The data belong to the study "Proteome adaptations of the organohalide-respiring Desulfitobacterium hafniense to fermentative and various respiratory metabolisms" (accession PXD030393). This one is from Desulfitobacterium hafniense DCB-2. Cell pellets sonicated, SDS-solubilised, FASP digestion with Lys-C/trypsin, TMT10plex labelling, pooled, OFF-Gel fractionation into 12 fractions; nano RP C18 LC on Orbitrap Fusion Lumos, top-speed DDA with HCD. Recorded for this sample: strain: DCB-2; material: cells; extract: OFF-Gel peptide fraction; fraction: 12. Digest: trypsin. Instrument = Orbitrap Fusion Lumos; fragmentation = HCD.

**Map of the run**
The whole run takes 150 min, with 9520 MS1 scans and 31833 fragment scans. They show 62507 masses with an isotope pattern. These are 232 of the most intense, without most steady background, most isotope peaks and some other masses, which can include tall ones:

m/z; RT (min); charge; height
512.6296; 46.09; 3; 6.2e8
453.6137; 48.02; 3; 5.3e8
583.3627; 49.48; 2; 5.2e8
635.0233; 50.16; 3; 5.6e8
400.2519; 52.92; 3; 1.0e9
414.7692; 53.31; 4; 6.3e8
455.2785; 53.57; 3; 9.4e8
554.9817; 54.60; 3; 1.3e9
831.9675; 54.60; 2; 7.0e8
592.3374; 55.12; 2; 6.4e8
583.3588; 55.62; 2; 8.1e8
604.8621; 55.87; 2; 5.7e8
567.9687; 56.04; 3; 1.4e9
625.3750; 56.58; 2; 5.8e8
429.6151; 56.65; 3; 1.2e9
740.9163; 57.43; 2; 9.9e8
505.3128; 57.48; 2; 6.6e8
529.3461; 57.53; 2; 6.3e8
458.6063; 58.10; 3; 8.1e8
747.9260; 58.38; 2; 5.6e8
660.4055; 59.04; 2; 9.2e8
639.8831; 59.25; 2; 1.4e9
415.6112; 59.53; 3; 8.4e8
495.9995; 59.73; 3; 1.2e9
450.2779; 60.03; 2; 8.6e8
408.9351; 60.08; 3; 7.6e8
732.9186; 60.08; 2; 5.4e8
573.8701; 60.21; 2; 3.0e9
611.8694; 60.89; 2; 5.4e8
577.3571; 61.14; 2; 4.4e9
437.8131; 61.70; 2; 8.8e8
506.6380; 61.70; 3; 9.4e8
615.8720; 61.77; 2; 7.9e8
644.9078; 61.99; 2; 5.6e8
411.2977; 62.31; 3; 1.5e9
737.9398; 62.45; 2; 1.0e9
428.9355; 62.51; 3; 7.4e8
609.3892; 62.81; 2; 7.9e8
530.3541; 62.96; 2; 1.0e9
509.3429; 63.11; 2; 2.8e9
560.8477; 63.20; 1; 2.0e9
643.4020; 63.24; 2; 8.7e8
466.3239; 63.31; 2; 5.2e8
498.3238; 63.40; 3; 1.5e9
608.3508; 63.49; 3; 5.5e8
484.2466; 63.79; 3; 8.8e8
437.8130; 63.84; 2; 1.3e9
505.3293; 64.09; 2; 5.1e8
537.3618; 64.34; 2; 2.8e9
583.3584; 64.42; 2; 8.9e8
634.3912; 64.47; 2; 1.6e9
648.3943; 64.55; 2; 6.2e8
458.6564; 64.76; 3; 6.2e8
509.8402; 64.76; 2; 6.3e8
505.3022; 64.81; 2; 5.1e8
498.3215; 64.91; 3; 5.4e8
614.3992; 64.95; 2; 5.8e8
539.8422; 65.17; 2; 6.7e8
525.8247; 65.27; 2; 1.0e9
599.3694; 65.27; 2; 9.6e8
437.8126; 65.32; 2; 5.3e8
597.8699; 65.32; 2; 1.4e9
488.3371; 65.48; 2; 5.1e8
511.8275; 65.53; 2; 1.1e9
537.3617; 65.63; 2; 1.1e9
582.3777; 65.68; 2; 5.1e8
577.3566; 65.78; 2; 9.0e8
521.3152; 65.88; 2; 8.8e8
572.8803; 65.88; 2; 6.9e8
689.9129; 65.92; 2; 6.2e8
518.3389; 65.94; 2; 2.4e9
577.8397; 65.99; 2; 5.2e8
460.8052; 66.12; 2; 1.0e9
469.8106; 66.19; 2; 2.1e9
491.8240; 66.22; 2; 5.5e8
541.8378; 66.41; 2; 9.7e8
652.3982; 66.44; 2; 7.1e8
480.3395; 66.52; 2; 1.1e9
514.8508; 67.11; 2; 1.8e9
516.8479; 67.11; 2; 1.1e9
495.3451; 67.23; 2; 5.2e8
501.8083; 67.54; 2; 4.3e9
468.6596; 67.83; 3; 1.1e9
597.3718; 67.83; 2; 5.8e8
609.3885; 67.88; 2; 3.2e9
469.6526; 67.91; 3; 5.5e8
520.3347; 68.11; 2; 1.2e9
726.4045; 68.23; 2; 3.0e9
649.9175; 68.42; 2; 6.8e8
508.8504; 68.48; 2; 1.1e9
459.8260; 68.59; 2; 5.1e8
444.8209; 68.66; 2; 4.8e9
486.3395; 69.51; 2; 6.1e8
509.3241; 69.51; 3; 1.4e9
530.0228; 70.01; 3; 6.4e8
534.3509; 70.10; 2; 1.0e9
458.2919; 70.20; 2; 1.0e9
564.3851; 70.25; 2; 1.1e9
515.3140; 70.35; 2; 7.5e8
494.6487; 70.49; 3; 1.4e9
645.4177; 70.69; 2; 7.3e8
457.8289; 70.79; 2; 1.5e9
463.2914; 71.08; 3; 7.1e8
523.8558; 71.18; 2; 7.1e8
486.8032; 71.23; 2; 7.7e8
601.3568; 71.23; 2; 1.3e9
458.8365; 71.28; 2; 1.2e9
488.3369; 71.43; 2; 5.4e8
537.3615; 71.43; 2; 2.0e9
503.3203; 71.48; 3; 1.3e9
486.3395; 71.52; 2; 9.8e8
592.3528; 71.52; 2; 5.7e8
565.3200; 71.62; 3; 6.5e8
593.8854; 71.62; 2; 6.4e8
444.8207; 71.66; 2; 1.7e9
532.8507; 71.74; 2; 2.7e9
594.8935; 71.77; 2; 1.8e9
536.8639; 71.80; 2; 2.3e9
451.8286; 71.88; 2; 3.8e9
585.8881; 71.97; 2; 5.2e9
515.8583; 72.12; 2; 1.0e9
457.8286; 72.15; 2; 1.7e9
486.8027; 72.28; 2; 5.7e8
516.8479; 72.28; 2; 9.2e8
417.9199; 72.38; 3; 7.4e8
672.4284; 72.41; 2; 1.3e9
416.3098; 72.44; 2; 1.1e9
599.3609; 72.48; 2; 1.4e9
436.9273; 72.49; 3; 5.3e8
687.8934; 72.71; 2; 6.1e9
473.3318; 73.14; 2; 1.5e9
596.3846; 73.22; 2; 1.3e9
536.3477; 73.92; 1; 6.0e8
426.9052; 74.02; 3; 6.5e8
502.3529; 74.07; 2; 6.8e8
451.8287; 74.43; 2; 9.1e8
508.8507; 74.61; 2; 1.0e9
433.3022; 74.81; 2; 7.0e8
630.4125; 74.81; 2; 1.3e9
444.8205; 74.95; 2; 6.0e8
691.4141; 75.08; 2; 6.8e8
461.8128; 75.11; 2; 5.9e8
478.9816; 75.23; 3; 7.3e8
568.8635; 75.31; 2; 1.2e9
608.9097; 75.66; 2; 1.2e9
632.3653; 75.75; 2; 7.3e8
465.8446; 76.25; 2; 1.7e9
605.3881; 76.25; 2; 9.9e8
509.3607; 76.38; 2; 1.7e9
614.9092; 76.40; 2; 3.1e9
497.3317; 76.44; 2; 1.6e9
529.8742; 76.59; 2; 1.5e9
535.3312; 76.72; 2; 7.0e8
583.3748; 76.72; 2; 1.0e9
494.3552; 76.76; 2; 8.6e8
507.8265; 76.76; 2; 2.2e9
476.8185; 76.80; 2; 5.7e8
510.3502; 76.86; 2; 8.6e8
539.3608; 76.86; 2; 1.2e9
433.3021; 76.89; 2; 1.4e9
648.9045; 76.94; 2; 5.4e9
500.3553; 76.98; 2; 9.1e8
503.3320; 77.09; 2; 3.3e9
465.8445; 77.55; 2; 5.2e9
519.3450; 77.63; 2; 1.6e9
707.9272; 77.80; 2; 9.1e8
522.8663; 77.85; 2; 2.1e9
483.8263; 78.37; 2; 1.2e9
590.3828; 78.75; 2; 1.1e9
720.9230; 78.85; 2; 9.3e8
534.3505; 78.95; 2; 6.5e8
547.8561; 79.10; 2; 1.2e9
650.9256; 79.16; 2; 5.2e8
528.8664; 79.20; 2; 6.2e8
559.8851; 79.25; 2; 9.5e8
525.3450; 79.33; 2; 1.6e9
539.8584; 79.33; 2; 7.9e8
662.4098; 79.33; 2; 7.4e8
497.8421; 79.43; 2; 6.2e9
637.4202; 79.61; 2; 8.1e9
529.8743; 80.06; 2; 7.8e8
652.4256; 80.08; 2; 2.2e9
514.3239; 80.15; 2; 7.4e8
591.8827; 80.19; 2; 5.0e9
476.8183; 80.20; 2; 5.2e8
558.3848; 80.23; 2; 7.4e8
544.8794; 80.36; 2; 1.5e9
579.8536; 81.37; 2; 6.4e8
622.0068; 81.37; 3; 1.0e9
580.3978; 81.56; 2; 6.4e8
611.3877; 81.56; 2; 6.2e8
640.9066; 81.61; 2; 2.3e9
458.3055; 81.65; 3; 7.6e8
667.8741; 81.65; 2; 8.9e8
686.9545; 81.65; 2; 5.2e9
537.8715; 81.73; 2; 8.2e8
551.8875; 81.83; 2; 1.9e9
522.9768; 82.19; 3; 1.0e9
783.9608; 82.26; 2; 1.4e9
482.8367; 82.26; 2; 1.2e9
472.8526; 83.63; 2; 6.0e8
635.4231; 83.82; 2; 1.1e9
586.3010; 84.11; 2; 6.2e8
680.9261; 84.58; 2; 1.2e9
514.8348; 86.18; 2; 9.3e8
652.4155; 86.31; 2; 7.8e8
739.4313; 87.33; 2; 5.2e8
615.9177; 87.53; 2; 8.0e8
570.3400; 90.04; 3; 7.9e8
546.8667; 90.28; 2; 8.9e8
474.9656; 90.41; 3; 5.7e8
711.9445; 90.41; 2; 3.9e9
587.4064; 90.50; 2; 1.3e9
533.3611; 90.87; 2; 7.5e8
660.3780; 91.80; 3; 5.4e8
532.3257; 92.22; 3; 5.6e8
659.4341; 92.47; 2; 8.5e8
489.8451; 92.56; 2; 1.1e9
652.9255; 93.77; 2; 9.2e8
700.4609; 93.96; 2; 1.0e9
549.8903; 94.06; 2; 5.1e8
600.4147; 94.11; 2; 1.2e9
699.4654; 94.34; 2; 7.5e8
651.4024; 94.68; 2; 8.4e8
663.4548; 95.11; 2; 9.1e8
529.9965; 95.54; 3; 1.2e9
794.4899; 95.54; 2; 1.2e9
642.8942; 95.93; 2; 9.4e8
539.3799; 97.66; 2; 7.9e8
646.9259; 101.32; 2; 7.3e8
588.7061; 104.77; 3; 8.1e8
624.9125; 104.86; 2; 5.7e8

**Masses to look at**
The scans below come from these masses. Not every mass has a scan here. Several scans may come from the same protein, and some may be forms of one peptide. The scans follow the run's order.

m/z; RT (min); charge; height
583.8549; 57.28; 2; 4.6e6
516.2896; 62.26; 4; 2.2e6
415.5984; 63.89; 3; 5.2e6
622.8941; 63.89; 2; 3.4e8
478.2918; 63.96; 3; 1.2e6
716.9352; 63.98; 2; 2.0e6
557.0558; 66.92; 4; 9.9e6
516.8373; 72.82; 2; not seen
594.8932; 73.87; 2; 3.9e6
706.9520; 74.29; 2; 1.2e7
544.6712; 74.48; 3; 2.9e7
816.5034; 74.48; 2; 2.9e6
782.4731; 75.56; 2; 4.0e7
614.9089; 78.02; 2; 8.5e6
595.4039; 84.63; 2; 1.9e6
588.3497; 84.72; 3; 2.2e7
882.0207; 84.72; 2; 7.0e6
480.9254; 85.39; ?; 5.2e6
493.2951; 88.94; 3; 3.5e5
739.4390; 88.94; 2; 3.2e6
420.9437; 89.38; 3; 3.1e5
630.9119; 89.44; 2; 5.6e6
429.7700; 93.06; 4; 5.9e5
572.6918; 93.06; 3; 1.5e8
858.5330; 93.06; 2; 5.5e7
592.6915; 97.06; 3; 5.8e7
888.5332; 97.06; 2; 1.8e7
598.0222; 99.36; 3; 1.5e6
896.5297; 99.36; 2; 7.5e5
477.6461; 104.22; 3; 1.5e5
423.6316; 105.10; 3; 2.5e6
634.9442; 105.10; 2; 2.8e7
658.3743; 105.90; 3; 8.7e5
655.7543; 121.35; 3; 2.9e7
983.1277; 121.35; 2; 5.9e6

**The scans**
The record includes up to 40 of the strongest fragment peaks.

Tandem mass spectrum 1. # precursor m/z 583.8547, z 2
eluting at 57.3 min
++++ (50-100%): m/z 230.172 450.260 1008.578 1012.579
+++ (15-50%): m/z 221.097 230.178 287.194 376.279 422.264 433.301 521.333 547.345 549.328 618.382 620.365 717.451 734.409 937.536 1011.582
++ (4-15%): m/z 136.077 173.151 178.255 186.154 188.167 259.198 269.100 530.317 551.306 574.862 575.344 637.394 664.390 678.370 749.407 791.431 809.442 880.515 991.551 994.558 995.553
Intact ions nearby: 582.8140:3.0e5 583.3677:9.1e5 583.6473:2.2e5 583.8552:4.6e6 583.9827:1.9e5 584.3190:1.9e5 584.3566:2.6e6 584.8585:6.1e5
What it could be:
1. (+229.16)-GYVANGK(+229.16): firm, 99%
From: Urocanate reductase (Dhaf_3960, B8FSI5)
Peak identities: Y immonium 136.077, whole tag 230.172, a(1) 259.198, b(1) 287.194, y(1) 376.279, a(2) 422.264, y(2) 433.301, b(2) 450.260, a(3) 521.333, y(3)-NH3 530.317, y(3) 547.345, b(3) 549.328, precursor-NH3(2+) 575.344, y(4) 618.382, b(4) 620.365, y(5) 717.451, b(5) 734.409, b(6) 791.431, y(6) 880.515

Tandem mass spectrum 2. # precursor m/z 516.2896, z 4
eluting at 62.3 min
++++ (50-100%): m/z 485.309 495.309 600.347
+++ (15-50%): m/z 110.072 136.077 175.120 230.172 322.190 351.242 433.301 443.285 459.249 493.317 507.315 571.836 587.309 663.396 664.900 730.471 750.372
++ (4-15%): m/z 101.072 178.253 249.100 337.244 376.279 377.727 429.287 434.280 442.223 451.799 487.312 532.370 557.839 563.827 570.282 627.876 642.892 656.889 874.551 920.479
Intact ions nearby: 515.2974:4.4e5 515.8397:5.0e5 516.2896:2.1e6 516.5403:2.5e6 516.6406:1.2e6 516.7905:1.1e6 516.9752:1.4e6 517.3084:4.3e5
What it could be:
1. (+229.16)-NK(+229.16)PSQEGLYQHFR: firm, 99%
From: 4-hydroxy-tetrahydrodipicolinate synthase (dapA, B8FQY8)
Peak identities: Q immonium 101.072, H immonium 110.072, Y immonium 136.077, y(1) 175.120, whole tag 230.172, y(2) 322.190, b(2)(2+) 351.242, b(4)-H2O(2+) 434.280, y(3)-NH3 442.223, b(4)(2+) 443.285, y(3) 459.249, b(5)(2+) 507.315, y(4)-NH3 570.282, b(6)(2+) 571.836, y(4) 587.309, b(7)(2+) 600.347, b(8)(2+) 656.889, y(5) 750.372, y(7) 920.479

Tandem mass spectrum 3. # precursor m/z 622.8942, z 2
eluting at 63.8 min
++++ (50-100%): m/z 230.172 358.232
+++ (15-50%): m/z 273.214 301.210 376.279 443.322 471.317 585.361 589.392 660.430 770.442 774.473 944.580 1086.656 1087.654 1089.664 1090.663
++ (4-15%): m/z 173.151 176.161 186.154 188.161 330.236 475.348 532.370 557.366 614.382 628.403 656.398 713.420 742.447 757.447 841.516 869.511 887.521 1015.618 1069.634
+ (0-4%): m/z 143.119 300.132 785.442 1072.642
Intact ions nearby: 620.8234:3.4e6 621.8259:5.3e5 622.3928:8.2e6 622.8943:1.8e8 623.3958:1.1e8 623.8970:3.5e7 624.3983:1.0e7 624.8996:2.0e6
What it could be:
1. (+229.16)-AGINAGGVK(+229.16): firm, 99%
From: 4-hydroxy-tetrahydrodipicolinate synthase (dapA, B8FQY8)
Peak identities: whole tag 230.172, a(1) 273.214, internal-NAGG 300.132, b(1) 301.210, a(2) 330.236, b(2) 358.232, y(1) 376.279, a(3) 443.322, b(3) 471.317, y(2) 475.348, y(3) 532.370, a(4) 557.366, b(4) 585.361, y(4) 589.392, precursor-NH3(2+) 614.382, a(5) 628.403, b(5) 656.398, y(5) 660.430, b(6) 713.420, a(7) 742.447, y(6)-NH3 757.447, b(7) 770.442, y(6) 774.473, a(8) 841.516, b(8) 869.511, y(8) 944.580

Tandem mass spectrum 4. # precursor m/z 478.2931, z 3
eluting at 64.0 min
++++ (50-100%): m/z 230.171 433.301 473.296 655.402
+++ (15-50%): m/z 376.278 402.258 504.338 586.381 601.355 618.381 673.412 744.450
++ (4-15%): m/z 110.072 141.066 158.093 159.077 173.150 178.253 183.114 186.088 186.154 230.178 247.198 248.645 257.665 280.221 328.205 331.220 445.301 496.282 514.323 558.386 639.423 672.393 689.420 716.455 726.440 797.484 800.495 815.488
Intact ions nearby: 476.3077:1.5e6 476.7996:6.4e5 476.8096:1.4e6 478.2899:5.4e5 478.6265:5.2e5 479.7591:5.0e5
What it could be:
1. (+229.16)-TAAISAANAGK(+229.16): firm, 99%
From: Urocanate reductase (Dhaf_3960, B8FSI5)
Peak identities: internal-SA-H2O 141.066, internal-AN-CO 158.093, internal-SA 159.077, internal-AN 186.088, whole tag 230.171, b(1) 331.220, y(1) 376.278, b(2) 402.258, y(2) 433.301, a(3) 445.301, b(3) 473.296, y(3) 504.338, a(4) 558.386, b(4) 586.381, y(4)-NH3 601.355, y(4) 618.381, b(5)-H2O 655.402, y(5)-NH3 672.393, b(5) 673.412, y(5) 689.420, a(6) 716.455, b(6)-H2O 726.440, b(6) 744.450, b(7)-H2O 797.484, b(7) 815.488

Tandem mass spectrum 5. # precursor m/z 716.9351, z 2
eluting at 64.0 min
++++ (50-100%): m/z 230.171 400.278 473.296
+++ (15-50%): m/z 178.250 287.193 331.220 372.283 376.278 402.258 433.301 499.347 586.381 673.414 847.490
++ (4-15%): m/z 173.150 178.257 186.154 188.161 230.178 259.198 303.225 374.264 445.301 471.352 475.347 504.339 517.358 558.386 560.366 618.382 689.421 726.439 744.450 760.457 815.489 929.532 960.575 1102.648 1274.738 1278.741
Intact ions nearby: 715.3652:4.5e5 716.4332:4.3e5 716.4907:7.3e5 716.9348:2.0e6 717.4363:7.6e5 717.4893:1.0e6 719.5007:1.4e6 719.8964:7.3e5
The same neutral mass as scan 4, at another charge and at about the same time. Recurring here: that scan's b(5), b(6), b(7), y(1), y(2), y(3), y(4) and y(5).
What it could be:
1. (+229.16)-TAAISAANAGK(+229.16): firm, 99%
From: Urocanate reductase (Dhaf_3960, B8FSI5)
Peak identities: whole tag 230.171, a(1) 303.225, b(1) 331.220, a(2) 374.264, y(1) 376.278, b(2) 402.258, y(2) 433.301, a(3) 445.301, b(3) 473.296, y(3) 504.339, a(4) 558.386, b(4) 586.381, y(4) 618.382, b(5) 673.414, y(5) 689.421, b(6)-H2O 726.439, b(6) 744.450, y(6) 760.457, b(7) 815.489, y(7) 847.490, b(8) 929.532, y(8) 960.575, y(10) 1102.648

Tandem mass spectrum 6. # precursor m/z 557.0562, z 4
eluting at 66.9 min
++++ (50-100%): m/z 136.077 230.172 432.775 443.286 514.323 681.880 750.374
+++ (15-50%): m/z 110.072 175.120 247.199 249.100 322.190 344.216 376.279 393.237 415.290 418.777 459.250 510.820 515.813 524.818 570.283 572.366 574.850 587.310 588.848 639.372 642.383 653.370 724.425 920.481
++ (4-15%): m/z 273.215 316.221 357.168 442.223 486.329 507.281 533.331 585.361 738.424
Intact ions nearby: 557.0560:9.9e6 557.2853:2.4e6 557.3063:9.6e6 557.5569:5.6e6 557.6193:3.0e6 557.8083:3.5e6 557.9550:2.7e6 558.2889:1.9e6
Relative to scan 2, this peptide measures about 163.07 Da heavier. Shared peaks include that scan's y(1), y(2), y(3), y(4), y(5) and y(7). Moved by the same mass, divided by the ion's charge: that scan's b(2)(2+) to 432.775 (b(3)(2+) here), b(4)(2+) to 524.818 (b(5)(2+) here), b(5)(2+) to 588.848 (b(6)(2+) here), b(6)(2+) to 653.370 (b(7)(2+) here), b(7)(2+) to 681.880 (b(8)(2+) here).
What it could be:
1. (+229.16)-YNK(+229.16)PSQEGLYQHFR: firm, 99%
From: 4-hydroxy-tetrahydrodipicolinate synthase (dapA, B8FQY8)
Peak identities: H immonium 110.072, Y immonium 136.077, y(1) 175.120, whole tag 230.172, y(2) 322.190, b(1) 393.237, b(3)(2+) 432.775, y(3)-NH3 442.223, y(3) 459.250, b(2) 507.281, b(5)-H2O(2+) 515.813, b(5)(2+) 524.818, y(4)-NH3 570.283, y(4) 587.310, b(6)(2+) 588.848, b(7)(2+) 653.370, b(8)(2+) 681.880, b(9)(2+) 738.424, y(5) 750.374, y(7) 920.481

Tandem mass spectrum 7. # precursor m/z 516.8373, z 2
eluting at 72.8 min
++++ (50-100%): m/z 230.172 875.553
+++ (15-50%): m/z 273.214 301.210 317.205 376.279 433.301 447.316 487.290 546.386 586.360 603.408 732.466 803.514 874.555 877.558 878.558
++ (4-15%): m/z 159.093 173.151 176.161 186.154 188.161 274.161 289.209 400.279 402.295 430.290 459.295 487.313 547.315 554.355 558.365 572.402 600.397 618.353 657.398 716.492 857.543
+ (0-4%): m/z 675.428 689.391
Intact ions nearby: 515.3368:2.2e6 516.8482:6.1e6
What it could be: none found

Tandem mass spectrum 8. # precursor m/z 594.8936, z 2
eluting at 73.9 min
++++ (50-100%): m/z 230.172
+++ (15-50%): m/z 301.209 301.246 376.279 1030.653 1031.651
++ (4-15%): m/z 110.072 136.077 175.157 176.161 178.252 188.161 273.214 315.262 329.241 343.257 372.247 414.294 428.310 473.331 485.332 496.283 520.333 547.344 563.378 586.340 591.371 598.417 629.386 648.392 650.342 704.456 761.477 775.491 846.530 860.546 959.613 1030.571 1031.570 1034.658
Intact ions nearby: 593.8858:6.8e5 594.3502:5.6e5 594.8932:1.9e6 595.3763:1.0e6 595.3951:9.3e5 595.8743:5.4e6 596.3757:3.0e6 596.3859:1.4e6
What it could be:
1. (+229.16)-AAILASGK(+229.16): good, 95%
From: Putative cell wall binding repeat 2-containing protein (Dhaf_1321, B8G259)
Peak identities: whole tag 230.172, a(1) 273.214, b(1) 301.209, b(2) 372.247, y(1) 376.279, b(3) 485.332, y(3) 520.333, y(4) 591.371, b(4) 598.417, y(5) 704.456

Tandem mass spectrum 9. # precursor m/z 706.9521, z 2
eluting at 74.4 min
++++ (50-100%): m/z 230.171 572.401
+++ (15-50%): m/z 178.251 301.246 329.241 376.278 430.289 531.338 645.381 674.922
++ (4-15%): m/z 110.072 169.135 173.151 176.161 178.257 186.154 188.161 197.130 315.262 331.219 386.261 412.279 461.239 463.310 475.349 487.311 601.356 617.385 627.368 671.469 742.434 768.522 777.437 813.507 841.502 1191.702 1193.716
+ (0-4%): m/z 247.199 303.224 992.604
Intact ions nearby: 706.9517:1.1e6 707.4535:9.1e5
What it could be:
1. (+229.16)-VTTNPVPVK(+229.16): firm, 99%
From: 4-hydroxy-tetrahydrodipicolinate synthase (dapA, B8FQY8)
Peak identities: internal-PV-CO 169.135, internal-PV 197.130, whole tag 230.171, a(1) 301.246, b(1) 329.241, y(1) 376.278, b(2)-H2O 412.279, b(2) 430.289, y(2) 475.349, b(3) 531.338, y(3) 572.401, a(4) 617.385, b(4)-H2O 627.368, b(4) 645.381, y(4) 671.469, b(5) 742.434, y(5) 768.522, a(6) 813.507, b(6) 841.502

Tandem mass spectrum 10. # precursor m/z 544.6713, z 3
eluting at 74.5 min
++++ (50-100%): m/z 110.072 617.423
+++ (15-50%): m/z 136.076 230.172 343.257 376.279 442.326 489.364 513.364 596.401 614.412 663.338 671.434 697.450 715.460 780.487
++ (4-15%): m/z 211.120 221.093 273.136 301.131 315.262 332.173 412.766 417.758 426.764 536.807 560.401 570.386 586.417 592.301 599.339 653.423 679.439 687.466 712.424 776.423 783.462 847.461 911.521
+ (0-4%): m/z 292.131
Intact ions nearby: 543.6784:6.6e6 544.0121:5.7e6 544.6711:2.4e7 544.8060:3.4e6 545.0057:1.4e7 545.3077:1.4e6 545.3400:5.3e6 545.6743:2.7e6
What it could be:
1. (+229.16)-IVATTHYGALK(+229.16): firm, 99%
From: Endonuclease MutS2 (mutS2, B8G0M9)
Peak identities: H immonium 110.072, Y immonium 136.076, internal-YG 221.093, whole tag 230.172, internal-HY-CO 273.136, internal-YGA 292.131, internal-HY 301.131, a(1) 315.262, b(1) 343.257, y(1) 376.279, b(6)-H2O(2+) 417.758, b(6)(2+) 426.764, b(2) 442.326, y(2) 489.364, b(3) 513.364, b(8)(2+) 536.807, y(3) 560.401, a(4) 586.417, b(4)-H2O 596.401, b(4) 614.412, y(4) 617.423, a(5) 687.466, b(5)-H2O 697.450, b(5) 715.460, y(5) 780.487

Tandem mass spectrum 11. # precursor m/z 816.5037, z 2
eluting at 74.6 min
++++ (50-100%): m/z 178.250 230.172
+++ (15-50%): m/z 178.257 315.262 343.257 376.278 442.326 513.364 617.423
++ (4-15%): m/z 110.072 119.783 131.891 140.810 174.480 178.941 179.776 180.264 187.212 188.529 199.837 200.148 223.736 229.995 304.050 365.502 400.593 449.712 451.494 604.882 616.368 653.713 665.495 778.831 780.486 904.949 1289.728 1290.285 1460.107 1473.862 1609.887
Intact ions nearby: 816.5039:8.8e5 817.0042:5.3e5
The same neutral mass as scan 10, in a different charge state and at about the same time. Recurring here: that scan's b(1), b(2), b(3), y(1), y(4) and y(5).
What it could be:
1. (+229.16)-IVATTHYGALK(+229.16): firm, 99%
From: Endonuclease MutS2 (mutS2, B8G0M9)
Peak identities: H immonium 110.072, whole tag 230.172, a(1) 315.262, b(1) 343.257, y(1) 376.278, b(2) 442.326, b(3) 513.364, y(4) 617.423, y(5) 780.486

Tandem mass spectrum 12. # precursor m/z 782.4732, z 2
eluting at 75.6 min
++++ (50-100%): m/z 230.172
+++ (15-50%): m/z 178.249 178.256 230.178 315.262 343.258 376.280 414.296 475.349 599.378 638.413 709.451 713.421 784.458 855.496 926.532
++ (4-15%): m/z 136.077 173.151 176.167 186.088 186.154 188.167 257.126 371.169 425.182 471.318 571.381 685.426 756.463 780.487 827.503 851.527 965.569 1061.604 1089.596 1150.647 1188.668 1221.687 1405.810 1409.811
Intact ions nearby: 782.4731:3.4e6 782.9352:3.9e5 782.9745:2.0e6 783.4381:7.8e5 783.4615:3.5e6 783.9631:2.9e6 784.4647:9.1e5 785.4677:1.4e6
What it could be:
1. (+229.16)-IAGQNAAAYVK(+229.16): firm, 99%
From: Urocanate reductase (Dhaf_3960, B8FSI5)
Peak identities: Y immonium 136.077, internal-GQ 186.088, whole tag 230.172, internal-AGQ 257.126, a(1) 315.262, b(1) 343.258, internal-AGQN 371.169, y(1) 376.280, b(2) 414.296, b(3) 471.318, y(2) 475.349, a(4) 571.381, b(4) 599.378, y(3) 638.413, a(5) 685.426, y(4) 709.451, b(5) 713.421, a(6) 756.463, y(5) 780.487, b(6) 784.458, a(7) 827.503, y(6) 851.527, b(7) 855.496, b(8) 926.532, y(7) 965.569, a(9) 1061.604, b(9) 1089.596, y(9) 1150.647, b(10) 1188.668, y(10) 1221.687

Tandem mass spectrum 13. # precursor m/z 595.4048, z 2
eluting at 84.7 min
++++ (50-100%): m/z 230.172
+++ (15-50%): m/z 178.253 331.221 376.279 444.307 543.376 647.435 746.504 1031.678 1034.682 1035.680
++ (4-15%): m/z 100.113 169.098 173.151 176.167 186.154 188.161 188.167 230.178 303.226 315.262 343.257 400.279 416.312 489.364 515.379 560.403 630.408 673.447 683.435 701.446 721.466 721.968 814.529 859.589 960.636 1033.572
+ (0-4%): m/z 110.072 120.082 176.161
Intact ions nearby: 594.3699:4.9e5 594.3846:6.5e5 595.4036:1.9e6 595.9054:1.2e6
What it could be:
1. (+229.16)-TIVSALK(+229.16): firm, 99%
From: Urocanate reductase (Dhaf_3960, B8FSI5)
Peak identities: whole tag 230.172, a(1) 303.226, b(1) 331.221, y(1) 376.279, a(2) 416.312, b(2) 444.307, y(2) 489.364, a(3) 515.379, b(3) 543.376, y(3) 560.403, b(4) 630.408, y(4) 647.435, a(5) 673.447, b(5)-H2O 683.435, b(5) 701.446, y(5) 746.504, b(6) 814.529, y(6) 859.589

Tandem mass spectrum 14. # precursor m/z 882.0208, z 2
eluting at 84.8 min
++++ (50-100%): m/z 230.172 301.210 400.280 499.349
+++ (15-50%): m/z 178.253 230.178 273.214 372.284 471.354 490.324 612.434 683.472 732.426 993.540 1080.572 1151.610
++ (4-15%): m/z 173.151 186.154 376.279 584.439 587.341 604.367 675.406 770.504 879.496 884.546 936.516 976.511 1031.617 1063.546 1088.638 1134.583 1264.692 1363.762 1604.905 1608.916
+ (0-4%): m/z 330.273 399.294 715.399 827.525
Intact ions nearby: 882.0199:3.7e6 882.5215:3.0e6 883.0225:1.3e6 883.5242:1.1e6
What it could be:
1. (+229.16)-AVVIASGGFGANNK(+229.16): firm, 99%
From: Urocanate reductase (Dhaf_3960, B8FSI5)
Peak identities: whole tag 230.172, a(1) 273.214, b(1) 301.210, a(2) 372.284, y(1) 376.279, b(2) 400.280, a(3) 471.354, y(2) 490.324, b(3) 499.349, a(4) 584.439, y(3)-NH3 587.341, y(3) 604.367, b(4) 612.434, y(4) 675.406, b(5) 683.472, y(5)-NH3 715.399, y(5) 732.426, b(6) 770.504, b(7) 827.525, y(6) 879.496, b(8) 884.546, y(7) 936.516, y(8)-NH3 976.511, y(8) 993.540, b(9) 1031.617, y(9)-NH3 1063.546, y(9) 1080.572, b(10) 1088.638, y(10)-NH3 1134.583, y(10) 1151.610, y(11) 1264.692, y(12) 1363.762

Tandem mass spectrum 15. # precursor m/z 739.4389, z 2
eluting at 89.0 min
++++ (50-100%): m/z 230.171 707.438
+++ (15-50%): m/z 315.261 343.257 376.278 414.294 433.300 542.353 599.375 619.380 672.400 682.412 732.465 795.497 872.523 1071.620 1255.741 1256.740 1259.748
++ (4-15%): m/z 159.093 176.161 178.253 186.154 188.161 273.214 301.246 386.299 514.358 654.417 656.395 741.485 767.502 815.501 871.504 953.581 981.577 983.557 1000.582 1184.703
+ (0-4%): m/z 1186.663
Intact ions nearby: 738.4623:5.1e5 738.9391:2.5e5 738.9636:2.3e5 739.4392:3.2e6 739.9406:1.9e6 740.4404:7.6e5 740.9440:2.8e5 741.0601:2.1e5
What it could be:
1. (+229.16)-LAQGM(+15.99)LWGK(+229.16): firm, 99%
From: Tetratricopeptide repeat protein (Dhaf_3013, B8FYW3)
Peak identities: W immonium 159.093, whole tag 230.171, a(1) 315.261, b(1) 343.257, y(1) 376.278, a(2) 386.299, b(2) 414.294, y(2) 433.300, a(3) 514.358, b(3) 542.353, b(4) 599.375, y(3) 619.380, b(5)-CH4SO 682.412, precursor-CH4SO(2+) 707.438, y(4) 732.465, b(6)-CH4SO 795.497, y(5)-CH4SO 815.501, y(6)-CH4SO 872.523, b(7)-CH4SO 981.577, y(7)-CH4SO 1000.582, y(8)-CH4SO 1071.620

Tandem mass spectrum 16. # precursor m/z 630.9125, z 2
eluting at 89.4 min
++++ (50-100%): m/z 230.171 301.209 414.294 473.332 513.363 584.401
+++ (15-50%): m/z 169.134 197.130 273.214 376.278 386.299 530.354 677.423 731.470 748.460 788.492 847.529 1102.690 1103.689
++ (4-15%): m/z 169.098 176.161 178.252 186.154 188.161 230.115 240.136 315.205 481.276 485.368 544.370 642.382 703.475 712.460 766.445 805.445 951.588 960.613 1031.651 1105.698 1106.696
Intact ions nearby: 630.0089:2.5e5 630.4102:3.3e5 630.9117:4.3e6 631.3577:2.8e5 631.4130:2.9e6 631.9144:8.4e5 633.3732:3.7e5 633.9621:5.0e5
What it could be:
1. (+229.16)-AIVAFGPK(+229.16): firm, 99%
From: Alanine--glyoxylate transaminase (Dhaf_4850, B8G0A9)
Peak identities: whole tag 230.171, a(1) 273.214, b(1) 301.209, y(1) 376.278, a(2) 386.299, b(2) 414.294, y(2) 473.332, a(3) 485.368, b(3) 513.363, y(3) 530.354, b(4) 584.401, y(4) 677.423, a(5) 703.475, b(5) 731.470, y(5) 748.460, b(6) 788.492, y(6) 847.529, y(7) 960.613

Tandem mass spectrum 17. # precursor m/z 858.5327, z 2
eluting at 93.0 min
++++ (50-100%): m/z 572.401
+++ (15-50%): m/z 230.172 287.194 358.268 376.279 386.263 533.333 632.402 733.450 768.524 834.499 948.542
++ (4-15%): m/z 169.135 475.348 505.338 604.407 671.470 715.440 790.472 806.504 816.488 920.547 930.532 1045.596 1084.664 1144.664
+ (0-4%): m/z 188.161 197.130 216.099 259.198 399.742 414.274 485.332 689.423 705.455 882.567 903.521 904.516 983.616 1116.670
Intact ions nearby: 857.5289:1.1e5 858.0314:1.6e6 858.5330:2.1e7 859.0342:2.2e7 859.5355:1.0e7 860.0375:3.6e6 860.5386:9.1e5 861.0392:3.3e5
Against scan 9, the neutral mass is about 303.16 Da heavier. Shared peaks include that scan's y(1), y(2), y(3), y(4) and y(5). Moved by the same mass: scan 9's b(1) to 632.402 (b(4) here), b(2) to 733.450 (b(5) here), b(3) to 834.499 (b(6) here), b(4) to 948.542 (b(7) here), b(5) to 1045.596 (b(8) here).
What it could be:
1. (+229.16)-GVFVTTNPVPVK(+229.16): firm, 99%
From: 4-hydroxy-tetrahydrodipicolinate synthase (dapA, B8FQY8)
Peak identities: internal-PV-CO 169.135, internal-PV 197.130, internal-TN 216.099, whole tag 230.172, a(1) 259.198, b(1) 287.194, a(2) 358.268, y(1) 376.279, b(2) 386.263, y(2) 475.348, a(3) 505.338, b(3) 533.333, y(3) 572.401, a(4) 604.407, b(4) 632.402, y(4) 671.470, a(5) 705.455, y(11)(2+) 715.440, b(5) 733.450, y(5) 768.524, a(6) 806.504, b(6)-H2O 816.488, b(6) 834.499, y(6) 882.567, a(7) 920.547, b(7)-H2O 930.532, b(7) 948.542, y(7) 983.616, b(8) 1045.596, y(8) 1084.664, a(9) 1116.670, b(9) 1144.664

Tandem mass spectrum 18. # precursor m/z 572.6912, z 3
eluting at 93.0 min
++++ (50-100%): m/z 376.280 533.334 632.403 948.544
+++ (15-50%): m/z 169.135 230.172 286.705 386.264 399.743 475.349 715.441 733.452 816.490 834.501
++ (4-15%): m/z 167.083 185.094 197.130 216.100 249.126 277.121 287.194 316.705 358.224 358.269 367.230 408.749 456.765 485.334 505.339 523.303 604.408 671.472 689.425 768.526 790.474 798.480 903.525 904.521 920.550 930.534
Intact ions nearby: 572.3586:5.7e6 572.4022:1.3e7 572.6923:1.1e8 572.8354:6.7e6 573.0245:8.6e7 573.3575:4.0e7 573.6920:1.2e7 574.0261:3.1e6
The same neutral mass as scan 17, in a different charge state and at about the same time. Shared peaks include scan 17's b(5), b(6), b(7), y(1), y(2), y(4), y(5) and y(11)(2+).
What it could be:
1. (+229.16)-GVFVTTNPVPVK(+229.16): firm, 99%
From: 4-hydroxy-tetrahydrodipicolinate synthase (dapA, B8FQY8)
Peak identities: internal-PV-CO 169.135, internal-PV 197.130, internal-TN 216.100, whole tag 230.172, y(3)(2+) 286.705, b(1) 287.194, a(2) 358.269, y(1) 376.280, b(2) 386.264, y(2) 475.349, a(3) 505.339, b(3) 533.334, a(4) 604.408, b(4) 632.403, y(4) 671.472, y(11)(2+) 715.441, b(5) 733.452, y(5) 768.526, b(6)-H2O 816.490, b(6) 834.501, a(7) 920.550, b(7)-H2O 930.534, b(7) 948.544

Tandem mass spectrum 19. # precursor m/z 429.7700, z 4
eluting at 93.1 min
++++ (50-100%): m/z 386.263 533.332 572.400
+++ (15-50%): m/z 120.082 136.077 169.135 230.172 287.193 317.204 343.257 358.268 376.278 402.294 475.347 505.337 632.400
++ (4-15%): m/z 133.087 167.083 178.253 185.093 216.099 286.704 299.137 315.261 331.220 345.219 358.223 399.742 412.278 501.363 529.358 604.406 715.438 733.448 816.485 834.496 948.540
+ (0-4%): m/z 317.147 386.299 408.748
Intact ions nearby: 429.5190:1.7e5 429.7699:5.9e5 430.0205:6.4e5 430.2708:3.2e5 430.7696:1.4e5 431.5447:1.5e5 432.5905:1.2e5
Same neutral mass as scan 17, in a different charge state and at about the same time. The peaks in common include that scan's b(4), b(5), b(6), b(7), y(1), y(2), y(3) and y(11)(2+).
What it could be:
1. (+229.16)-GVFVTTNPVPVK(+229.16): firm, 99%
From: 4-hydroxy-tetrahydrodipicolinate synthase (dapA, B8FQY8)
Peak identities: F immonium 120.082, internal-TN 216.099, whole tag 230.172, y(3)(2+) 286.704, b(1) 287.193, internal-TTN-H2O 299.137, internal-TTN 317.147, y(11)(4+) 358.223, a(2) 358.268, y(1) 376.278, b(2) 386.263, y(2) 475.347, a(3) 505.337, b(3) 533.332, y(3) 572.400, a(4) 604.406, b(4) 632.400, y(11)(2+) 715.438, b(5) 733.448, b(6)-H2O 816.485, b(6) 834.496, b(7) 948.540

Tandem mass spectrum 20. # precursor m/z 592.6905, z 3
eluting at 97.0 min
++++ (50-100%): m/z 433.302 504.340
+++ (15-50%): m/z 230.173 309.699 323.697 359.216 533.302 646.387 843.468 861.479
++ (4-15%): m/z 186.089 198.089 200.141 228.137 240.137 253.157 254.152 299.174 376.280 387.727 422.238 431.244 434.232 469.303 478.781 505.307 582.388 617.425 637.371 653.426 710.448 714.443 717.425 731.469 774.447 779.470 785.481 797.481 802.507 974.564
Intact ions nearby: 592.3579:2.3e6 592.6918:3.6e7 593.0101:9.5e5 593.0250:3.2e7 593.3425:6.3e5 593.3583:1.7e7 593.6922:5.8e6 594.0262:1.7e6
What it could be:
1. (+229.16)-GM(+15.99)VIAGSLANLAGK(+229.16): firm, 99%
From: Alanine--glyoxylate transaminase (Dhaf_4850, B8G0A9)
Peak identities: internal-AN 186.089, internal-NL-CO 200.141, internal-NL 228.137, whole tag 230.173, internal-LAN 299.174, y(1) 376.280, y(2) 433.302, b(2) 434.232, b(3)-CH4SO 469.303, y(3) 504.340, a(3) 505.307, b(3) 533.302, b(4)-CH4SO 582.388, y(4) 617.425, b(4) 646.387, b(5)-CH4SO 653.426, b(6)-CH4SO 710.448, y(5)-NH3 714.443, b(5) 717.425, y(5) 731.469, b(6) 774.447, y(6)-NH3 785.481, b(7)-CH4SO 797.481, y(6) 802.507, b(7)-H2O 843.468, b(7) 861.479, b(8) 974.564

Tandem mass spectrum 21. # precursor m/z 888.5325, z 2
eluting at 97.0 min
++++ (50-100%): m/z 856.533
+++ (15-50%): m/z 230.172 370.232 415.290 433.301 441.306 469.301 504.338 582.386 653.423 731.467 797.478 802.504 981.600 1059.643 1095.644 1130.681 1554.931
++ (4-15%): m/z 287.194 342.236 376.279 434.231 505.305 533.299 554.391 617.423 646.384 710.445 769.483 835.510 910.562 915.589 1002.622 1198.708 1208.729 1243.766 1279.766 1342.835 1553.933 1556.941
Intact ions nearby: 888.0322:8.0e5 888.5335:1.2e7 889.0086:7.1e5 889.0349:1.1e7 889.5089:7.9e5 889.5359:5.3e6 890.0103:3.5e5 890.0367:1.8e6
Same neutral mass as scan 20, in a different charge state and at about the same time. Shared peaks include scan 20's b(3), b(4), y(1), y(2), y(3), y(4), y(5) and y(6).
What it could be:
1. (+229.16)-GM(+15.99)VIAGSLANLAGK(+229.16): firm, 99%
From: Alanine--glyoxylate transaminase (Dhaf_4850, B8G0A9)
Peak identities: whole tag 230.172, b(1) 287.194, b(2)-CH4SO 370.232, y(1) 376.279, y(2)-H2O 415.290, y(2) 433.301, b(2) 434.231, b(3)-CH4SO 469.301, y(3) 504.338, a(3) 505.305, b(3) 533.299, b(4)-CH4SO 582.386, y(4) 617.423, b(4) 646.384, b(5)-CH4SO 653.423, b(6)-CH4SO 710.445, y(5) 731.467, b(7)-CH4SO 797.478, y(6) 802.504, precursor-CH4SO(2+) 856.533, b(8)-CH4SO 910.562, y(7) 915.589, b(9)-CH4SO 981.600, y(8) 1002.622, y(9) 1059.643, b(10)-CH4SO 1095.644, y(10) 1130.681, b(11)-CH4SO 1208.729, y(11) 1243.766, b(12)-CH4SO 1279.766, y(12) 1342.835

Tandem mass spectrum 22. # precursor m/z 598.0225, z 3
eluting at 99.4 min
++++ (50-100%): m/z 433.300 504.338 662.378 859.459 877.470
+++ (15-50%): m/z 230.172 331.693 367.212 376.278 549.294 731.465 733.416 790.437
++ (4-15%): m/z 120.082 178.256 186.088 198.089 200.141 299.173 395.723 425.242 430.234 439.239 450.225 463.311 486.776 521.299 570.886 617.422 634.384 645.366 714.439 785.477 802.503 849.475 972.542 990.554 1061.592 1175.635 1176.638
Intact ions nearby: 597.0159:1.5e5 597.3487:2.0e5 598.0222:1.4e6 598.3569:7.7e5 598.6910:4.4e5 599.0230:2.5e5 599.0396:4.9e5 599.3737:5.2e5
Against scan 21, this peptide measures about 16.00 Da heavier. Shared peaks include that scan's y(1), y(2), y(3), y(4), y(5) and y(6). Moved by the same mass: that scan's b(2) to 450.225, b(3) to 549.294, b(4) to 662.378.
What it could be:
1. (+229.16)-GM(+31.99)VIAGSLANLAGK(+229.16): good, 90%
From: Alanine--glyoxylate transaminase (Dhaf_4850, B8G0A9)
Peak identities: internal-AN 186.088, whole tag 230.172, internal-LAN 299.173, y(1) 376.278, y(2) 433.300, b(2) 450.225, y(3) 504.338, a(3) 521.299, b(3) 549.294, y(4) 617.422, a(4) 634.384, b(4) 662.378, y(5)-NH3 714.439, y(5) 731.465, b(5) 733.416, y(6)-NH3 785.477, b(6) 790.437, y(6) 802.503, a(7) 849.475, b(7)-H2O 859.459, b(7) 877.470, b(8)-H2O 972.542, b(8) 990.554, b(9) 1061.592, b(10) 1175.635, b(10) iso1 1176.638

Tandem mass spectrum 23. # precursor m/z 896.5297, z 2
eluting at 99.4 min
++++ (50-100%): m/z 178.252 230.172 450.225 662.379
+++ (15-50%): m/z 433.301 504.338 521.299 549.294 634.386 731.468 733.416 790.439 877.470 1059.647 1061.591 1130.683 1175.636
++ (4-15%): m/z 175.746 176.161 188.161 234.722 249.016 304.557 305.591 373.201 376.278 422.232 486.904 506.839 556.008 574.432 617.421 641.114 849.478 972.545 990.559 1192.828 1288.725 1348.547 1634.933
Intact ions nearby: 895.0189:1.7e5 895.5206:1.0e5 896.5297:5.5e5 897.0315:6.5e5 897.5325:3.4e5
The same neutral mass as scan 22, in a different charge state and at about the same time. Recurring here: scan 22's b(8), b(9), b(10), y(1), y(2), y(3), y(4) and y(5).
What it could be:
1. (+229.16)-GM(+31.99)VIAGSLANLAGK(+229.16): good, 90%
From: Alanine--glyoxylate transaminase (Dhaf_4850, B8G0A9)
Peak identities: whole tag 230.172, y(1) 376.278, a(2) 422.232, y(2) 433.301, b(2) 450.225, y(3) 504.338, a(3) 521.299, b(3) 549.294, y(4) 617.421, a(4) 634.386, b(4) 662.379, y(5) 731.468, b(5) 733.416, b(6) 790.439, a(7) 849.478, b(7) 877.470, b(8)-H2O 972.545, b(8) 990.559, y(9) 1059.647, b(9) 1061.591, y(10) 1130.683, b(10) 1175.636, b(11) 1288.725

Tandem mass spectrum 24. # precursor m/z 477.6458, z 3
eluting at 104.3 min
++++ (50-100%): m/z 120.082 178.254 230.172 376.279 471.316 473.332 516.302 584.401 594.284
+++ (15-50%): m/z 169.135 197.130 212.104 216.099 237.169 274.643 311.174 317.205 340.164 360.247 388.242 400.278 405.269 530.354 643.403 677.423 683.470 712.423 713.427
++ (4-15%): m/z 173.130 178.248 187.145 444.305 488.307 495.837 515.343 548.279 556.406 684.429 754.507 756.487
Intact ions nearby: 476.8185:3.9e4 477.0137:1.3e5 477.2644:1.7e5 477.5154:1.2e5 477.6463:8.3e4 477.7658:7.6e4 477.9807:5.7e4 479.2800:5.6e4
Compared with scan 16, the neutral mass is about 170.11 Da heavier. The peaks in common include that scan's y(1), y(2), y(3) and y(4). Moved by the same mass: that scan's b(1) to 471.316 (b(3) here), b(2) to 584.401 (b(4) here), b(3) to 683.470 (b(5) here), b(4) to 754.507 (b(6) here).
What it could be:
1. (+229.16)-GLAIVAFGPK(+229.16): firm, 99%
From: Alanine--glyoxylate transaminase (Dhaf_4850, B8G0A9)
Peak identities: F immonium 120.082, whole tag 230.172, y(2)(2+) 237.169, y(1) 376.279, b(2) 400.278, b(3) 471.316, y(2) 473.332, y(3) 530.354, a(4) 556.406, b(4) 584.401, y(4) 677.423, b(5) 683.470, b(6) 754.507

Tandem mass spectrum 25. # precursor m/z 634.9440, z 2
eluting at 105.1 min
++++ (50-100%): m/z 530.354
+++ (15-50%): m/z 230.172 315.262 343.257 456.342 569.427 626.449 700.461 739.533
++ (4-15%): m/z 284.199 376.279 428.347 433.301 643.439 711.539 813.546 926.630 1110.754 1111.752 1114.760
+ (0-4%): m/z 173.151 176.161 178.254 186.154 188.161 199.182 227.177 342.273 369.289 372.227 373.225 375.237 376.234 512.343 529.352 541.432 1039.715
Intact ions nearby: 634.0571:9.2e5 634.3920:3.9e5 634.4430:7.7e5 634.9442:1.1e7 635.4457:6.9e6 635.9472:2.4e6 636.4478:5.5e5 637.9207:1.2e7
What it could be:
1. (+229.16)-LLIGIPGK(+229.16): firm, 99%
From: Endonuclease MutS2 (mutS2, B8G0M9)
Peak identities: internal-LI-CO 199.182, internal-LI 227.177, whole tag 230.172, internal-LIG 284.199, a(1) 315.262, b(1) 343.257, y(1) 376.279, a(2) 428.347, y(2) 433.301, b(2) 456.342, y(3)-H2O 512.343, y(3) 530.354, a(3) 541.432, b(3) 569.427, b(4) 626.449, y(4) 643.439, y(5) 700.461, a(5) 711.539, b(5) 739.533, y(6) 813.546, y(7) 926.630

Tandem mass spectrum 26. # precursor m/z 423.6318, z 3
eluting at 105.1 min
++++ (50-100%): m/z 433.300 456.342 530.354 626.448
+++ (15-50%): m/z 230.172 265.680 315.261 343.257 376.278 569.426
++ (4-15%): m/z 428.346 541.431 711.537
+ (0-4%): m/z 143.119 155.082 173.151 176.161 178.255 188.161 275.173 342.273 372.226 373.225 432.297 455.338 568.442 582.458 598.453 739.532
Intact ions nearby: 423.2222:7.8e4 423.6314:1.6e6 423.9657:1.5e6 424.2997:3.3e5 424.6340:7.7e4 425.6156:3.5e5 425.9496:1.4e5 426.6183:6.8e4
Same neutral mass as scan 25, at another charge and at about the same time. Shared peaks include scan 25's b(1), b(2), b(3), b(4), b(5), y(1), y(2) and y(3).
What it could be:
1. (+229.16)-LLIGIPGK(+229.16): firm, 99%
From: Endonuclease MutS2 (mutS2, B8G0M9)
Peak identities: internal-PG 155.082, whole tag 230.172, y(3)(2+) 265.680, a(1) 315.261, b(1) 343.257, y(1) 376.278, a(2) 428.346, y(2) 433.300, b(2) 456.342, y(3) 530.354, a(3) 541.431, b(3) 569.426, a(4) 598.453, b(4) 626.448, a(5) 711.537, b(5) 739.532

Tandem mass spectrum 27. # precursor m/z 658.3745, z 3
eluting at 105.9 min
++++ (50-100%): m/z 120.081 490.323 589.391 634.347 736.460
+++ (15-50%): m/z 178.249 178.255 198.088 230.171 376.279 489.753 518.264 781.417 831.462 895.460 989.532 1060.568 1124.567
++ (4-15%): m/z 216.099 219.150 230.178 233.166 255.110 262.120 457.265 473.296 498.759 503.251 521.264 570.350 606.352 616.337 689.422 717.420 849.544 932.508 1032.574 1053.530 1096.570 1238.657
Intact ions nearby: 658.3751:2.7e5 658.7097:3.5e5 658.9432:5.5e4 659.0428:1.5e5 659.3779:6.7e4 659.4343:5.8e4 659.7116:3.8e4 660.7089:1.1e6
What it could be:
1. (+229.16)-M(+15.99)GSLFNTGAIFVNK(+229.16): firm, 99%
From: Urocanate reductase (Dhaf_3960, B8FSI5)
Peak identities: F immonium 120.081, internal-NT-H2O 198.088, internal-NT 216.099, whole tag 230.171, internal-FN 262.120, y(1) 376.279, b(3)-CH4SO 457.265, y(2)-NH3 473.296, y(2) 490.323, b(3)-H2O 503.251, b(3) 521.264, b(4)-CH4SO 570.350, y(3) 589.391, a(4) 606.352, b(4)-H2O 616.337, b(4) 634.347, b(5)-CH4SO 717.420, y(4) 736.460, b(5) 781.417, b(6)-CH4SO 831.462, y(5) 849.544, b(6) 895.460, b(7)-CH4SO 932.508, b(8)-CH4SO 989.532, b(8) 1053.530, b(9)-CH4SO 1060.568, a(9) 1096.570, b(9) 1124.567

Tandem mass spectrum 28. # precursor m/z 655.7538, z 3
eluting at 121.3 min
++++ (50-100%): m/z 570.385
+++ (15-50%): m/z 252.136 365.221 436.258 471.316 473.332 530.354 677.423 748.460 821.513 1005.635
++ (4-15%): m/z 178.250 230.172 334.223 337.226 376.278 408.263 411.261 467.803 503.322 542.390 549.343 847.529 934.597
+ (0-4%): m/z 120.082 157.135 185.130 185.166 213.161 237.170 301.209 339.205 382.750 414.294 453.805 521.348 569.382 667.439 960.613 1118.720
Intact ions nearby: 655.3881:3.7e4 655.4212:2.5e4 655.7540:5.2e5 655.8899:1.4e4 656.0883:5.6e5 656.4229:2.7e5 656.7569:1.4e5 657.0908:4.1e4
Against scan 24, the neutral mass is about 534.32 Da heavier. Recurring here: that scan's y(1), y(2), y(2)(2+), y(3) and y(4). Moved by the same mass: scan 24's b(2) to 934.597 (b(8) here), b(3) to 1005.635 (b(9) here), b(4) to 1118.720 (b(10) here).
What it could be:
1. (+229.16)-AIGVPPGLAIVAFGPK(+229.16): firm, 99%
From: Alanine--glyoxylate transaminase (Dhaf_4850, B8G0A9)
Peak identities: F immonium 120.082, internal-LA-CO 157.135, internal-LA 185.130, internal-IV-CO 185.166, internal-IV 213.161, whole tag 230.172, y(2)(2+) 237.170, internal-PPG 252.136, b(1) 301.209, internal-PGLA 339.205, internal-PPGL 365.221, y(1) 376.278, b(2) 414.294, internal-PPGLA 436.258, b(3) 471.316, y(2) 473.332, y(3) 530.354, a(4) 542.390, internal-PPGLAI 549.343, b(4) 570.385, b(5) 667.439, y(4) 677.423, y(5) 748.460, b(7) 821.513, y(6) 847.529, b(8) 934.597, y(7) 960.613, b(9) 1005.635, b(10) 1118.720

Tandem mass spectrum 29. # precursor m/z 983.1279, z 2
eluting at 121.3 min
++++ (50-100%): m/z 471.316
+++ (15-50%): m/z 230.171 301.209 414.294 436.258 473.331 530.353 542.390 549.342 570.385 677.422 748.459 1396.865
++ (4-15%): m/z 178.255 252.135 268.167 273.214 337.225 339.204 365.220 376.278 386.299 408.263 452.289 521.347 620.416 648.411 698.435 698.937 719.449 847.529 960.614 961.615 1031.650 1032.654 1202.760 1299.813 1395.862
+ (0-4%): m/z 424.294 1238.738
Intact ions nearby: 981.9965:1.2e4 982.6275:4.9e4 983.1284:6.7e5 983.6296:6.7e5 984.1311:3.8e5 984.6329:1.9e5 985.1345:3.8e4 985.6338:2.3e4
Same neutral mass as scan 28, in a different charge state and at about the same time. Recurring here: that scan's b(4), y(1), y(2), y(3), y(4), y(5), y(6) and y(7).
What it could be:
1. (+229.16)-AIGVPPGLAIVAFGPK(+229.16): firm, 99%
From: Alanine--glyoxylate transaminase (Dhaf_4850, B8G0A9)
Peak identities: whole tag 230.171, internal-PPG 252.135, internal-PGL 268.167, a(1) 273.214, b(1) 301.209, internal-PGLA 339.204, internal-PPGL 365.220, y(1) 376.278, a(2) 386.299, b(2) 414.294, internal-PPGLA 436.258, internal-PGLAI 452.289, b(3) 471.316, y(2) 473.331, y(3) 530.353, a(4) 542.390, internal-PPGLAI 549.342, b(4) 570.385, y(4) 677.422, y(12)(2+) 698.435, y(5) 748.459, y(6) 847.529, y(7) 960.614, y(8) 1031.650, y(8) iso1 1032.654, y(12) 1395.862

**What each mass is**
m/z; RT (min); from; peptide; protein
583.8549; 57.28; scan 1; (+229.16)-GYVANGK(+229.16); Urocanate reductase (B8FSI5)
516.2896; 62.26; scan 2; (+229.16)-NK(+229.16)PSQEGLYQHFR; dapA
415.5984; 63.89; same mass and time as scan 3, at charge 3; (+229.16)-AGINAGGVK(+229.16); dapA
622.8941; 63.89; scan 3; (+229.16)-AGINAGGVK(+229.16); dapA
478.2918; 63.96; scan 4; (+229.16)-TAAISAANAGK(+229.16); Urocanate reductase (B8FSI5)
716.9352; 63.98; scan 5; (+229.16)-TAAISAANAGK(+229.16); Urocanate reductase (B8FSI5)
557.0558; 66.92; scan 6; (+229.16)-YNK(+229.16)PSQEGLYQHFR; dapA
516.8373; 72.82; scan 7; unlabelled; -
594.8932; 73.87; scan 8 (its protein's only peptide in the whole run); (+229.16)-AAILASGK(+229.16); Putative cell wall binding repeat 2-containing protein (B8G259) (rests on one peptide)
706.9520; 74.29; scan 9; (+229.16)-VTTNPVPVK(+229.16); dapA
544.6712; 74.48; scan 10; (+229.16)-IVATTHYGALK(+229.16); mutS2
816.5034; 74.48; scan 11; (+229.16)-IVATTHYGALK(+229.16); mutS2
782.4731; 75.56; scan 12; (+229.16)-IAGQNAAAYVK(+229.16); Urocanate reductase (B8FSI5)
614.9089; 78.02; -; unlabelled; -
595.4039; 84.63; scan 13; (+229.16)-TIVSALK(+229.16); Urocanate reductase (B8FSI5)
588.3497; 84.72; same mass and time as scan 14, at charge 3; (+229.16)-AVVIASGGFGANNK(+229.16); Urocanate reductase (B8FSI5)
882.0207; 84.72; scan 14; (+229.16)-AVVIASGGFGANNK(+229.16); Urocanate reductase (B8FSI5)
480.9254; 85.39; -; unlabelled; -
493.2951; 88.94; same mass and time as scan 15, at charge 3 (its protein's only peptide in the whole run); (+229.16)-LAQGM(+15.99)LWGK(+229.16); Tetratricopeptide repeat protein (B8FYW3) (rests on one peptide)
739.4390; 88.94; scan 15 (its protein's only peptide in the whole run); (+229.16)-LAQGM(+15.99)LWGK(+229.16); Tetratricopeptide repeat protein (B8FYW3) (rests on one peptide)
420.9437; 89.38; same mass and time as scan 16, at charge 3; (+229.16)-AIVAFGPK(+229.16); Alanine--glyoxylate transaminase (B8G0A9)
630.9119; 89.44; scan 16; (+229.16)-AIVAFGPK(+229.16); Alanine--glyoxylate transaminase (B8G0A9)
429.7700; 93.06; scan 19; (+229.16)-GVFVTTNPVPVK(+229.16); dapA
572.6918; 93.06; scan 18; (+229.16)-GVFVTTNPVPVK(+229.16); dapA
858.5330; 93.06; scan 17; (+229.16)-GVFVTTNPVPVK(+229.16); dapA
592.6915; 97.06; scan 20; (+229.16)-GM(+15.99)VIAGSLANLAGK(+229.16); Alanine--glyoxylate transaminase (B8G0A9)
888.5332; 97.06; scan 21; (+229.16)-GM(+15.99)VIAGSLANLAGK(+229.16); Alanine--glyoxylate transaminase (B8G0A9)
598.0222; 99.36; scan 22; (+229.16)-GM(+31.99)VIAGSLANLAGK(+229.16); Alanine--glyoxylate transaminase (B8G0A9)
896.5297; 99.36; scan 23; (+229.16)-GM(+31.99)VIAGSLANLAGK(+229.16); Alanine--glyoxylate transaminase (B8G0A9)
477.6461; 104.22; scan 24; (+229.16)-GLAIVAFGPK(+229.16); Alanine--glyoxylate transaminase (B8G0A9)
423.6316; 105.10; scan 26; (+229.16)-LLIGIPGK(+229.16); mutS2
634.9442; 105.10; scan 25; (+229.16)-LLIGIPGK(+229.16); mutS2
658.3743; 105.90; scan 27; (+229.16)-M(+15.99)GSLFNTGAIFVNK(+229.16); Urocanate reductase (B8FSI5)
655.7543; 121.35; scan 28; (+229.16)-AIGVPPGLAIVAFGPK(+229.16); Alanine--glyoxylate transaminase (B8G0A9)
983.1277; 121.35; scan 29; (+229.16)-AIGVPPGLAIVAFGPK(+229.16); Alanine--glyoxylate transaminase (B8G0A9)

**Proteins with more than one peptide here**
- Scans 1, 4, 5, 12, 13, 14 and 27: 6 peptides of Urocanate reductase (Dhaf_3960, B8FSI5). These scans cover residues 160-170, 270-276, 320-333, 391-404, 482-488 and 567-577 of its 577 residues.
- Scans 2, 3, 6, 9, 17, 18 and 19: 5 peptides of 4-hydroxy-tetrahydrodipicolinate synthase (dapA, B8FQY8). These scans cover residues 108-121, 243-254 and 260-268 of its 291 residues.
- Scans 10, 11, 25 and 26: 2 peptides of Endonuclease MutS2 (mutS2, B8G0M9). These scans cover residues 442-452 and 479-486 of its 789 residues.
- Scans 16, 20, 21, 22, 23, 24, 28 and 29: 4 peptides of Alanine--glyoxylate transaminase (Dhaf_4850, B8G0A9). These scans cover residues 197-212 and 325-338 of its 390 residues.